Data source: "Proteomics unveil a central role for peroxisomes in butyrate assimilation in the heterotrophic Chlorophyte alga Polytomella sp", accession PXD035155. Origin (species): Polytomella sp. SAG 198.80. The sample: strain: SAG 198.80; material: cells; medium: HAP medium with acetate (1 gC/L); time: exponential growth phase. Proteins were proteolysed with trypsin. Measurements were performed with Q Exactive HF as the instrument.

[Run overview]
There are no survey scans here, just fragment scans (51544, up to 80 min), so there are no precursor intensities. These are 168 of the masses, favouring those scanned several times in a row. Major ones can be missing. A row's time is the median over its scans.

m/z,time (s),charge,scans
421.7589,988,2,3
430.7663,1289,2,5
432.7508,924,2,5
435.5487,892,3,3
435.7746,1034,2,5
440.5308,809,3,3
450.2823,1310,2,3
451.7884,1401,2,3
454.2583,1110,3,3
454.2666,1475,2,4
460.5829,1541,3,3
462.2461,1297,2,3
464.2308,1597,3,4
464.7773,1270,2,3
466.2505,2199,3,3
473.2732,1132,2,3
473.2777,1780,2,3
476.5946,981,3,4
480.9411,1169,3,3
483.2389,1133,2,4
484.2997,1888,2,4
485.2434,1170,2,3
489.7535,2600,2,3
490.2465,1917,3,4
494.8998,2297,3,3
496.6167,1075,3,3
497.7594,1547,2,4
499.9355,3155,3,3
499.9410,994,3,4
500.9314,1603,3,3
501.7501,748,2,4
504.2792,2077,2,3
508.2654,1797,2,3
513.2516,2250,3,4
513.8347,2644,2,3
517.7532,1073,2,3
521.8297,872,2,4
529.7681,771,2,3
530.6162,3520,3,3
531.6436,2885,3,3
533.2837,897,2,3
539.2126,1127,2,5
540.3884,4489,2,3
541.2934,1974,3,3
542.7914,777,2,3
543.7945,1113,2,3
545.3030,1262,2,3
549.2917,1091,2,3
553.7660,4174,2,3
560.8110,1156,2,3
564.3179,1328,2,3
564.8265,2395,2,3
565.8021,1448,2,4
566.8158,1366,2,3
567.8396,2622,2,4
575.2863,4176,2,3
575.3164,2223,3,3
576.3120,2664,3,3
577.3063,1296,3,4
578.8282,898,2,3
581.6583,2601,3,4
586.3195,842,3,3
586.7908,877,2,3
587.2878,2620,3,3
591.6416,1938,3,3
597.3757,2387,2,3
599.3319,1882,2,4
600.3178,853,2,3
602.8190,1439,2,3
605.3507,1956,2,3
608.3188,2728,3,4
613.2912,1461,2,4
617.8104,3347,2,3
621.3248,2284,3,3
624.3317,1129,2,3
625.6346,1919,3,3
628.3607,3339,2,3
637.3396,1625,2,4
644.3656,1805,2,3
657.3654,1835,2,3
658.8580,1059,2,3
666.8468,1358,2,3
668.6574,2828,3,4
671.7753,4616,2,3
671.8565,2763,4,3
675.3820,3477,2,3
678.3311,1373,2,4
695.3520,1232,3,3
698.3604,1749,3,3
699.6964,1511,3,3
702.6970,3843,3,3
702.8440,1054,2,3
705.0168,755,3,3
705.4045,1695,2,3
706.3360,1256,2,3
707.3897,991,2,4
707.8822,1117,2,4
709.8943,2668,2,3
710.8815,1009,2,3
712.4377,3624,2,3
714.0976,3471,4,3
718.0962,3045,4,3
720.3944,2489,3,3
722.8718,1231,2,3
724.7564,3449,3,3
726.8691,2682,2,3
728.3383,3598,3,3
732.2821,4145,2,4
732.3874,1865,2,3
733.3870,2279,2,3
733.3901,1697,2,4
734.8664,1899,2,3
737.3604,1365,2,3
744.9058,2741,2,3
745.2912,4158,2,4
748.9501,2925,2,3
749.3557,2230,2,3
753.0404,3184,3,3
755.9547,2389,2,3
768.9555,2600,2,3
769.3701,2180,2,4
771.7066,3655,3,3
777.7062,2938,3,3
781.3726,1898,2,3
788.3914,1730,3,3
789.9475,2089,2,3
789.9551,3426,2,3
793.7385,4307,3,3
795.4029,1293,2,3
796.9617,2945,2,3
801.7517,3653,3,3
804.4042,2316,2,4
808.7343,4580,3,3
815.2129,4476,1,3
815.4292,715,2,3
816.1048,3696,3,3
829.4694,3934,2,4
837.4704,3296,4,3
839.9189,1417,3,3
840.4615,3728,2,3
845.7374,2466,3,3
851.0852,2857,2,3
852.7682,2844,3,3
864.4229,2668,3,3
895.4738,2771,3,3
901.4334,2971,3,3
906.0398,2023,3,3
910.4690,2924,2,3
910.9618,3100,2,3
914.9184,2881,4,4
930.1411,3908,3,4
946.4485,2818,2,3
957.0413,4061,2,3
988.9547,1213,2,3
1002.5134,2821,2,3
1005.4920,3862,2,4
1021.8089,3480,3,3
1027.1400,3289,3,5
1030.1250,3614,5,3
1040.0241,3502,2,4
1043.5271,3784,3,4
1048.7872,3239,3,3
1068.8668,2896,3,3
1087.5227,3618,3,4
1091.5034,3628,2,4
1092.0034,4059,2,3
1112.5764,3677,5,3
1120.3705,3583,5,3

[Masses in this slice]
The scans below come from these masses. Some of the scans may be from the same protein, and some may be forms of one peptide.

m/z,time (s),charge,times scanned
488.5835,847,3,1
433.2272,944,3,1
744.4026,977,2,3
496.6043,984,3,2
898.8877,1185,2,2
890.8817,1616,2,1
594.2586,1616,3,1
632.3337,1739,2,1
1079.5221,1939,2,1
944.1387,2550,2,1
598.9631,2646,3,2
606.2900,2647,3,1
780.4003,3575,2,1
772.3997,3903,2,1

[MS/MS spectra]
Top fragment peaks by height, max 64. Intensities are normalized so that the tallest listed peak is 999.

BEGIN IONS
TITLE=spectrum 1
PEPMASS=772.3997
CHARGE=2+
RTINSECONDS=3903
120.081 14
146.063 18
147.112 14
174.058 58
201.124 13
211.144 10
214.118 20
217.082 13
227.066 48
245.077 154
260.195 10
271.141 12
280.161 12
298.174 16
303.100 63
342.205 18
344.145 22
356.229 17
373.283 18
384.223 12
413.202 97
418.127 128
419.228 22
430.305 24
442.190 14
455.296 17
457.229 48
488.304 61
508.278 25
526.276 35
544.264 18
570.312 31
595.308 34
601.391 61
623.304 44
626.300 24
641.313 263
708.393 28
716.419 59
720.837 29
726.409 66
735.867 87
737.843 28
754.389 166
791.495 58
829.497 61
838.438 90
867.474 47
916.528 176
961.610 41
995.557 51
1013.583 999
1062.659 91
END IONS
Best candidate: (+42.01)-MEDLPSLDLDLLK
Match probability: 99%
Source protein: Eukaryotic translation initiation factor 2 subunit beta (PPAR00522_LOCUS9872, A0A7S0V415, Polytomella parva)
Labelled peaks: 1013.583 = y9, 641.313 = int(PSLDLD), 916.528 = y8, 245.077 = int(ED), 418.127 = b3, 413.202 = int(DLPS), 303.100 = b2, 488.304 = y4, 601.391 = y5, 829.497 = y7, 716.419 = y6, 174.058 = b1, 227.066 = int(ED-H2O), 457.229 = int(LDLD), 344.145 = int(DLD), 373.283 = y3, 146.063 = a1, 298.174 = int(LPS), 147.112 = y1, 201.124 = int(SL), 217.082 = int(ED-CO), 211.144 = int(LP), 260.195 = y2
Likely also present: GGVLGVTAVTFLGLLK/2 at m/z 772.97, with 214.118 = b3, 384.223 = b5, 791.495 = y7, 961.610 = y9, 1062.659 = y10

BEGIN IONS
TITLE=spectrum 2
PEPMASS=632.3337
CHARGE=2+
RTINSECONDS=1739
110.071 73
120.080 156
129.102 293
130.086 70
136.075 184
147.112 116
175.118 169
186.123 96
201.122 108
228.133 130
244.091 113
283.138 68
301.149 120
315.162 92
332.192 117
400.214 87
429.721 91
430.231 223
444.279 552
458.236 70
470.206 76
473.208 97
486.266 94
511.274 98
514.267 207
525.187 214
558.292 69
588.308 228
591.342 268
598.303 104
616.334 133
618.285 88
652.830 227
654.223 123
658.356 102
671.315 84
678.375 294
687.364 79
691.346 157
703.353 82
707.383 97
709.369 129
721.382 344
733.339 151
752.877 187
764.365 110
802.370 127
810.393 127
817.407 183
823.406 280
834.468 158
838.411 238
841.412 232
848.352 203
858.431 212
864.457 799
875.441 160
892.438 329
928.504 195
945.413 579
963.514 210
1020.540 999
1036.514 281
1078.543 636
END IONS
Best candidate: GKDVWSFPTVK
Match probability: 99%
Source protein: Ribosomal protein L46 N-terminal domain-containing protein (PPAR00522_LOCUS7739, A0A7S0YE10, Polytomella parva)
Labelled peaks: 864.457 = y7, 1078.543 = y9, 444.279 = y4, 678.375 = y6, 129.102 = y1-H2O, 591.342 = y5, 963.514 = y8, 120.080 = F immonium, 802.370 = b7-H2O, 301.149 = b3, 147.112 = y1, 186.123 = b2, 400.214 = b4, 130.086 = y1-NH3, 283.138 = b3-H2O

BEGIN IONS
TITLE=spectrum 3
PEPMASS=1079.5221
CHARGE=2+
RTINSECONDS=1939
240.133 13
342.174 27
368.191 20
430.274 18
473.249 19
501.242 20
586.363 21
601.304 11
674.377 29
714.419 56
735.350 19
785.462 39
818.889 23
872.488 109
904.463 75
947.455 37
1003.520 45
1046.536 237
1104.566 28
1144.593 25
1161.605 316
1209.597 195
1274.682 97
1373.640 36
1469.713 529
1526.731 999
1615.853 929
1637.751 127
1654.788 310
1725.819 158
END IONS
Best candidate: GGFPASQGPYYC(+57.02)SAGAGVAIAR selected as M+1
Match probability: 60%
Runners-up: something unlisted (confidence 40%)
Source protein: Glutamine synthetase (PPAR00522_LOCUS9439, A0A7S0YJ23, Polytomella parva), if the peptide is right
Labelled peaks: 872.488 = y10, 714.419 = y8, 785.462 = y9, 586.363 = y6, 430.274 = y4

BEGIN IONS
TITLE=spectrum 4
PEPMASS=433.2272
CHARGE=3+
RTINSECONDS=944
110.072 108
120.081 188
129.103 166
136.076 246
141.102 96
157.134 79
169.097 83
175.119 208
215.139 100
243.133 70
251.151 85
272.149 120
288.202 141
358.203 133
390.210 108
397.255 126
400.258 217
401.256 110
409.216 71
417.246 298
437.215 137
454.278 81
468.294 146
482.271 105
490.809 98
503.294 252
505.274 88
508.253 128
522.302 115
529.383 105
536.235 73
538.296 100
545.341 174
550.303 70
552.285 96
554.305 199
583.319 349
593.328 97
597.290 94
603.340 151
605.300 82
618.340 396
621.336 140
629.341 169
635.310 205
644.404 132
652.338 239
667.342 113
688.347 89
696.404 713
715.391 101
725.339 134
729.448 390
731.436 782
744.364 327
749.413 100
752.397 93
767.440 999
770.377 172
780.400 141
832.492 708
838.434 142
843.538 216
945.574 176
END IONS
Best candidate: DRPLFDHELR
Match probability: 99%
Source protein: AAA+ ATPase domain-containing protein (PPAR00522_LOCUS20233, A0A7S0YRK2, Polytomella parva)
Labelled peaks: 744.364 = b6, 417.246 = y3, 175.119 = y1, 554.305 = y4, 120.081 = F immonium, 629.341 = b5, 288.202 = y2, 110.072 = H immonium, 482.271 = b4, 454.278 = a4

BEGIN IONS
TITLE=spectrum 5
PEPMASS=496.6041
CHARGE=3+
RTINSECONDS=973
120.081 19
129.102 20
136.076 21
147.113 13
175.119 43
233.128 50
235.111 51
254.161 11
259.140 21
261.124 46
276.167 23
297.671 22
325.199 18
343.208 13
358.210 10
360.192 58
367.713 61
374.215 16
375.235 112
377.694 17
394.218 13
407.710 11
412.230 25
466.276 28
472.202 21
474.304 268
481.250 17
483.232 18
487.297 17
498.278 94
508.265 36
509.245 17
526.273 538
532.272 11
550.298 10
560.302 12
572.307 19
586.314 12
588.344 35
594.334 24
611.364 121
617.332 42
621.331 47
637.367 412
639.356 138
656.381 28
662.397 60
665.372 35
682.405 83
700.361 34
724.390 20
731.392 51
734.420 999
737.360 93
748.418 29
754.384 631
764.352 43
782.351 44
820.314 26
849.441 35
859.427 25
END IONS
Best candidate: RPASNLDPYVVTR
Match probability: 99%
Source protein: Glutamine synthetase (PPAR00522_LOCUS9439, A0A7S0YJ23, Polytomella parva)
Labelled peaks: 734.420 = y6, 754.384 = b7, 526.273 = b5, 637.367 = y5, 474.304 = y4, 639.356 = b6, 611.364 = a6, 375.235 = y3, 498.278 = a5, 737.360 = b7-NH3, 367.713 = y6++, 360.192 = int(PYV), 233.128 = int(PY-CO), 261.124 = int(PY), 175.119 = y1, 508.265 = b5-H2O, 849.441 = y7, 412.230 = b4, 276.167 = y2, 136.076 = Y immonium, 259.140 = y2-NH3, 325.199 = b3, 509.245 = b5-NH3, 377.694 = b7++, 394.218 = b4-H2O, 254.161 = b2, 358.210 = y3-NH3

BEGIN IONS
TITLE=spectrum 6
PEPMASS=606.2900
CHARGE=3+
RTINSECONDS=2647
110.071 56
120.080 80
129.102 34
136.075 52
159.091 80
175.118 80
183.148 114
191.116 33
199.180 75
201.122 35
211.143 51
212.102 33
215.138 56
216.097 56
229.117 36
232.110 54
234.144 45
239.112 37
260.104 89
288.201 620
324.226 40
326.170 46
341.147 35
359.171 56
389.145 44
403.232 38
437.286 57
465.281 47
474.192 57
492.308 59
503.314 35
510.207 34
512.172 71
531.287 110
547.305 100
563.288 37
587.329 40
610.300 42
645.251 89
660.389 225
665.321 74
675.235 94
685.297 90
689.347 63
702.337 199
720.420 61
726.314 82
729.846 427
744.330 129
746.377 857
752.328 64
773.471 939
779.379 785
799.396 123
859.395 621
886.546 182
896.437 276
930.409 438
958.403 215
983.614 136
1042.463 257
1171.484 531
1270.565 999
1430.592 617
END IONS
Best candidate: VC(+57.02)VEYVWIGGTGADLR with a sodium ion in place of a proton (+21.982 Da) (unlocalised)
Match probability: 90%
Source protein: Glutamine synthetase (PPAR00522_LOCUS9439, A0A7S0YJ23, Polytomella parva)
Labelled peaks: 746.377 = y8, 779.379 = y14++, 859.395 = y15++, 288.201 = y2, 930.409 = a7, 729.846 = y13++, 958.403 = b7, 531.287 = y5, 260.104 = b2, 159.091 = W immonium, 175.118 = y1, 689.347 = y7, 359.171 = b3, 216.097 = int(GGT), 232.110 = a2, 136.075 = Y immonium, 403.232 = y3

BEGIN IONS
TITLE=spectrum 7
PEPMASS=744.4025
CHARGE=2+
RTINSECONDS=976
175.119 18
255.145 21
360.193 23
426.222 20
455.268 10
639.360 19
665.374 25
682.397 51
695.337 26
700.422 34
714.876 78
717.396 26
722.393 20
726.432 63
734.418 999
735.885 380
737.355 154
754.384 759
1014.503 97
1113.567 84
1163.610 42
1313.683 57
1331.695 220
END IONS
The same neutral mass as scan 5, in a different charge state and at about the same time. Recurring here: scan 5's b6, b7, y1 and y6.
Best candidate: RPASNLDPYVVTR
Match probability: 99%
Source protein: Glutamine synthetase (PPAR00522_LOCUS9439, A0A7S0YJ23, Polytomella parva)
Labelled peaks: 734.418 = y6, 754.384 = b7, 735.885 = parent-NH3++, 1331.695 = y12, 737.355 = b7-NH3, 1014.503 = b9, 1113.567 = b10, 1313.683 = b12, 1163.610 = y10, 717.396 = y6-NH3, 360.193 = int(PYV), 426.222 = b8++, 639.360 = b6, 175.119 = y1

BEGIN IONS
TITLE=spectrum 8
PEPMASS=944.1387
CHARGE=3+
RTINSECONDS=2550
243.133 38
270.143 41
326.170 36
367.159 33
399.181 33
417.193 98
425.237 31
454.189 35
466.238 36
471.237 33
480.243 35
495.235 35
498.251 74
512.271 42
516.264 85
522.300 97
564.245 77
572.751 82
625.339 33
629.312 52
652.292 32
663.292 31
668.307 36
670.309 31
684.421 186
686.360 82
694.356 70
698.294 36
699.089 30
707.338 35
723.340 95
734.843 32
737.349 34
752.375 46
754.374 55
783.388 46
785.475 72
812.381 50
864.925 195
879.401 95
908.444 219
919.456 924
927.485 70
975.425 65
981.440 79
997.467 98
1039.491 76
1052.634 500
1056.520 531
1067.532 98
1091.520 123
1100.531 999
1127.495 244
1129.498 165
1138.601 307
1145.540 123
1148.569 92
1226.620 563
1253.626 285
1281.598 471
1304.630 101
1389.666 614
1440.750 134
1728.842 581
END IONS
Best candidate: SSIEVLPGTESPEIYGLHPNADVTFR selected as M+2
Match probability: 90%
Source protein: AAA+ ATPase domain-containing protein (PPAR00522_LOCUS20233, A0A7S0YRK2, Polytomella parva)
Labelled peaks: 1100.531 = b11, 919.456 = y8, 1389.666 = y12, 1728.842 = y15, 1226.620 = y11, 1056.520 = y9, 908.444 = y16++, 864.925 = y15++, 1091.520 = y20-H2O++, 1145.540 = b22-NH3++, 417.193 = b4, 522.300 = y4, 1148.569 = y21-NH3++, 516.264 = b5, 1039.491 = y9-NH3, 498.251 = b5-H2O, 270.143 = b3-H2O, 243.133 = int(IE), 399.181 = b4-H2O

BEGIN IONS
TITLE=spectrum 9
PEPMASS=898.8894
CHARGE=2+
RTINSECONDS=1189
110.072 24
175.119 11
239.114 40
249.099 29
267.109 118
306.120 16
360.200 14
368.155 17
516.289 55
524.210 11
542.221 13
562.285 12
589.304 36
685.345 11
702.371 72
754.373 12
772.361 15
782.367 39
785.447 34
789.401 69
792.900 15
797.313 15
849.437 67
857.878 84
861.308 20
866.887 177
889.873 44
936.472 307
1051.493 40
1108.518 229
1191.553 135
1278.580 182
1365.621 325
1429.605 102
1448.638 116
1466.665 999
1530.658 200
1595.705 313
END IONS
Best candidate: HETSSM(+15.99)GDFSWGVANR
Match probability: 99%
Source protein: Glutamine synthetase (PPAR00522_LOCUS9439, A0A7S0YJ23, Polytomella parva)
Labelled peaks: 1466.665 = y14-CH4SO, 1365.621 = y13-CH4SO, 1595.705 = y15-CH4SO, 936.472 = y8, 1108.518 = y10, 1530.658 = y14, 1278.580 = y12-CH4SO, 866.887 = parent-CH4SO++, 1191.553 = y11-CH4SO, 267.109 = b2, 1429.605 = y13, 702.371 = y6, 789.401 = y7, 516.289 = y5, 889.873 = parent-H2O++, 239.114 = a2, 1051.493 = y9, 249.099 = b2-H2O, 110.072 = H immonium, 861.308 = b8, 368.155 = b3, 772.361 = y7-NH3, 360.200 = y3, 542.221 = b5, 685.345 = y6-NH3, 175.119 = y1, 524.210 = b5-H2O

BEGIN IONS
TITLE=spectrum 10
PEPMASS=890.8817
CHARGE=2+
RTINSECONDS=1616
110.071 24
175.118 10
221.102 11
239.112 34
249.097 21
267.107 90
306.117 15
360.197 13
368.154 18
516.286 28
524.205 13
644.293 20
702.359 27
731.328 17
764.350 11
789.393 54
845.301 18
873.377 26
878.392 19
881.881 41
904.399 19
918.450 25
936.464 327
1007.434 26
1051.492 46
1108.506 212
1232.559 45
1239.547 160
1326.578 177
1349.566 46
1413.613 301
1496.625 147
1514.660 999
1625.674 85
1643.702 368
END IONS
Relative to scan 9, the neutral mass is about 16.02 Da lighter. Recurring here: that scan's y1, y3, y5, y6, y7, y8, y9 and y10. Shifted by that mass: that scan's b8 to 845.301, y13 to 1413.613, y14 to 1514.660.
Best candidate: HETSSMGDFSWGVANR
Match probability: 99%
Source protein: Glutamine synthetase (PPAR00522_LOCUS9439, A0A7S0YJ23, Polytomella parva)
Labelled peaks: 1514.660 = y14, 1643.702 = y15, 936.464 = y8, 1413.613 = y13, 1108.506 = y10, 1326.578 = y12, 1239.547 = y11, 267.107 = b2, 1625.674 = y15-H2O, 789.393 = y7, 1051.492 = y9, 881.881 = parent-H2O++, 239.112 = a2, 516.286 = y5, 702.359 = y6, 918.450 = y8-H2O, 110.071 = H immonium, 249.097 = b2-H2O, 368.154 = b3, 845.301 = b8, 524.205 = b5-H2O, 360.197 = y3, 175.118 = y1

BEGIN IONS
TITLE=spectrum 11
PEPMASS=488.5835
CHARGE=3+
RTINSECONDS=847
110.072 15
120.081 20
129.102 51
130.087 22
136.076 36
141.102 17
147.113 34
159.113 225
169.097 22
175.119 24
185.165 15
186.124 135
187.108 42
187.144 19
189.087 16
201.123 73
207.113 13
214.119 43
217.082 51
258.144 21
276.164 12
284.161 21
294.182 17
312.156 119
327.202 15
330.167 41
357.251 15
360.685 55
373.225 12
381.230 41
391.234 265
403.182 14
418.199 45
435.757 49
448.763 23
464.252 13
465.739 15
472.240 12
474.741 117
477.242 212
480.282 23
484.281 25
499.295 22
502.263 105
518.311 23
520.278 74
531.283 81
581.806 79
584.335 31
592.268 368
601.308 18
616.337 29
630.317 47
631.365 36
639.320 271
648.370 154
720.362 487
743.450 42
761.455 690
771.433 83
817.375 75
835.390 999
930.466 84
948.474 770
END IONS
Best candidate: SVDTLLDKDSNTR
Match probability: 99%
Source protein: Eukaryotic translation initiation factor 2 subunit beta (PPAR00522_LOCUS9872, A0A7S0V415, Polytomella parva)
Labelled peaks: 835.390 = y7, 948.474 = y8, 720.362 = y6, 592.268 = y5, 639.320 = y11++, 159.113 = a2, 477.242 = y4, 312.156 = int(DTL-H2O), 474.741 = y8++, 930.466 = y8-H2O, 531.283 = y9++, 581.806 = y10++, 817.375 = y7-H2O, 360.685 = y6++, 217.082 = int(DT), 630.317 = y11-H2O++, 418.199 = y7++, 187.108 = b2, 330.167 = int(DTL), 175.119 = y1, 169.097 = b2-H2O, 189.087 = int(DT-CO), 465.739 = y8-H2O++, 403.182 = b4, 472.240 = int(LDKD), 276.164 = y2

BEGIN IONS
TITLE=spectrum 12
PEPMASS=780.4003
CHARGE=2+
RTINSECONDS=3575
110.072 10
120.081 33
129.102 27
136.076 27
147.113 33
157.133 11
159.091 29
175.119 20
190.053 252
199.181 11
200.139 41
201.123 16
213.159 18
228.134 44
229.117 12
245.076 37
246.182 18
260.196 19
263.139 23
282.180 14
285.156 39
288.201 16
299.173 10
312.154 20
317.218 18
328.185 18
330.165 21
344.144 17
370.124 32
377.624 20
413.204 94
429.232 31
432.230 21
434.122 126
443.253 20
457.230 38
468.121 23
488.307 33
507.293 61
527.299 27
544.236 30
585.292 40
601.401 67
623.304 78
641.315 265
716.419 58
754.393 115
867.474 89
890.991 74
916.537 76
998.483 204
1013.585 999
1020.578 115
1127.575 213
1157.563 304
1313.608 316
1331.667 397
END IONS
Against scan 1, this peptide measures about 16.00 Da heavier. Recurring here: scan 1's y1, y2, y4, y6, y8 and y9. Moved by the same mass: scan 1's b1 to 190.053, b3 to 434.122.
Best candidate: (+42.01)-M(+15.99)EDLPSLDLDLLK
Match probability: 99%
Source protein: Eukaryotic translation initiation factor 2 subunit beta (PPAR00522_LOCUS9872, A0A7S0V415, Polytomella parva)
Labelled peaks: 1013.585 = y9, 641.315 = int(PSLDLD), 190.053 = b1, 434.122 = b3, 413.204 = int(DLPS), 916.537 = y8, 507.293 = y9++, 716.419 = y6, 457.230 = int(LDLD), 147.113 = y1, 488.307 = y4, 370.124 = b3-CH4SO, 429.232 = int(SLDL), 129.102 = y1-H2O, 260.196 = y2, 344.144 = int(DLD)

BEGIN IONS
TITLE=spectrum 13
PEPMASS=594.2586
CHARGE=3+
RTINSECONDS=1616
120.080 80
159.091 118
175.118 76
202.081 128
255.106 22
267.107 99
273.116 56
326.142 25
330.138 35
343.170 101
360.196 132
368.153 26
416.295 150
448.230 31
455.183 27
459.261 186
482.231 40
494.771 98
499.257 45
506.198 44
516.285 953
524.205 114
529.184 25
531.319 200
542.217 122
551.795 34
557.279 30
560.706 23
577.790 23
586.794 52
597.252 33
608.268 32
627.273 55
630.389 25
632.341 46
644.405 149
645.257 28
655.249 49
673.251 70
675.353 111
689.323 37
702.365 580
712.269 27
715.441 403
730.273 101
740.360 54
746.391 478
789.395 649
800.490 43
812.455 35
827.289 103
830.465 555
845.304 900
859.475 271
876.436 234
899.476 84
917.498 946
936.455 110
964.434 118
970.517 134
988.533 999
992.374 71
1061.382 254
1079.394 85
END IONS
The same neutral mass as scan 10, at another charge and at about the same time. Recurring here: scan 10's b3, b8, y1, y3, y5, y6, y7 and y8.
Best candidate: HETSSMGDFSWGVANR
Match probability: 99%
Source protein: Glutamine synthetase (PPAR00522_LOCUS9439, A0A7S0YJ23, Polytomella parva)
Labelled peaks: 516.285 = y5, 845.304 = b8, 789.395 = y7, 702.365 = y6, 1061.382 = b10-H2O, 459.261 = y4, 360.196 = y3, 542.217 = b5, 159.091 = W immonium, 524.205 = b5-H2O, 936.455 = y8, 827.289 = b8-H2O, 730.273 = b7, 343.170 = y3-NH3, 267.107 = b2, 1079.394 = b10, 120.080 = F immonium, 175.118 = y1, 992.374 = b9, 673.251 = b6, 655.249 = b6-H2O, 499.257 = y5-NH3, 645.257 = a6, 712.269 = b7-H2O, 455.183 = b4, 368.153 = b3

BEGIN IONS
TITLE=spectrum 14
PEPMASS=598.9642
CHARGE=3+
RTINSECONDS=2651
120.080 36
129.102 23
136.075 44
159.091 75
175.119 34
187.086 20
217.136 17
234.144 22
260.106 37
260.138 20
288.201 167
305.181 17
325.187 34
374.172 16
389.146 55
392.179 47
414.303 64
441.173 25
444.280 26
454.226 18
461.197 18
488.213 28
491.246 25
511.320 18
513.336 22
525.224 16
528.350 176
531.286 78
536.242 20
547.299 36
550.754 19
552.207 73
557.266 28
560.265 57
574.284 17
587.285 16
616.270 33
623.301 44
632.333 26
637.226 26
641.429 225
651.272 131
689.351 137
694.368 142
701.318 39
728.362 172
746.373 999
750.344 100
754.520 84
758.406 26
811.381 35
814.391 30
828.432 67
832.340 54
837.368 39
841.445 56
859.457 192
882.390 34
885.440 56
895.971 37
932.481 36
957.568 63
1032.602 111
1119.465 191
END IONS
Against scan 6, this peptide measures about 21.98 Da lighter. Recurring here: scan 6's b2, y1, y2, y5, y7 and y8.
Best candidate: VC(+57.02)VEYVWIGGTGADLR
Match probability: 98%
Source protein: Glutamine synthetase (PPAR00522_LOCUS9439, A0A7S0YJ23, Polytomella parva)
Labelled peaks: 746.373 = y8, 859.457 = y9, 728.362 = y8-H2O, 288.201 = y2, 689.351 = y7, 651.272 = b5, 750.344 = b6, 531.286 = y5, 159.091 = W immonium, 552.207 = int(C(+57.02)VEY), 841.445 = y9-H2O, 389.146 = int(C(+57.02)VE), 392.179 = int(VEY), 136.075 = Y immonium, 260.106 = b2, 175.119 = y1, 488.213 = b4, 632.333 = y6, 491.246 = int(VEYV), 374.172 = int(VEY-H2O)

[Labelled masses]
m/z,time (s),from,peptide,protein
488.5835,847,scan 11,SVDTLLDKDSNTR,Eukaryotic translation initiation factor 2 subunit beta (A0A7S0V415)
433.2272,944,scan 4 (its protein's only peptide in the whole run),DRPLFDHELR,AAA+ ATPase domain-containing protein (A0A7S0YRK2) (rests on one peptide)
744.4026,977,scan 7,RPASNLDPYVVTR,Glutamine synthetase (A0A7S0YJ23)
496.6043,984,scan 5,RPASNLDPYVVTR,Glutamine synthetase (A0A7S0YJ23)
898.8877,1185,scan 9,HETSSM(+15.99)GDFSWGVANR,Glutamine synthetase (A0A7S0YJ23)
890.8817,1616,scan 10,HETSSMGDFSWGVANR,Glutamine synthetase (A0A7S0YJ23)
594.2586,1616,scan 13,HETSSMGDFSWGVANR,Glutamine synthetase (A0A7S0YJ23)
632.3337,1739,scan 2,GKDVWSFPTVK,Ribosomal protein L46 N-terminal domain-containing protein (A0A7S0YE10)
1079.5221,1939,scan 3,GGFPASQGPYYC(+57.02)SAGAGVAIAR selected as M+1 (uncertain),"Glutamine synthetase (A0A7S0YJ23), if the peptide is right"
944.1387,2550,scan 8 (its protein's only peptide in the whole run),SSIEVLPGTESPEIYGLHPNADVTFR selected as M+2,AAA+ ATPase domain-containing protein (A0A7S0YRK2) (rests on one peptide)
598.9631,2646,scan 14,VC(+57.02)VEYVWIGGTGADLR,Glutamine synthetase (A0A7S0YJ23)
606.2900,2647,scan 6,VC(+57.02)VEYVWIGGTGADLR with a sodium ion in place of a proton (+21.982 Da); the site is not settled,Glutamine synthetase (A0A7S0YJ23)
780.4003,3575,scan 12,(+42.01)-M(+15.99)EDLPSLDLDLLK,Eukaryotic translation initiation factor 2 subunit beta (A0A7S0V415)
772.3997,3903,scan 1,(+42.01)-MEDLPSLDLDLLK,Eukaryotic translation initiation factor 2 subunit beta (A0A7S0V415)

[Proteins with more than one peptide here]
- Scans 1, 11 and 12: 2 peptides of Eukaryotic translation initiation factor 2 subunit beta (PPAR00522_LOCUS9872, A0A7S0V415, Polytomella parva). These scans cover residues 1-13 and 171-183 of its 217 residues.
- Scans 4 and 8: 2 peptides of AAA+ ATPase domain-containing protein (PPAR00522_LOCUS20233, A0A7S0YRK2, Polytomella parva). These scans cover residues 1933-1942 and 3753-3778 of its 4084 residues.
- Scans 5, 6, 7, 9, 10, 13 and 14: 3 peptides of Glutamine synthetase (PPAR00522_LOCUS9439, A0A7S0YJ23, Polytomella parva). These scans cover residues 39-54, 325-340 and 362-374 of its 383 residues. Scan 3 may belong here too.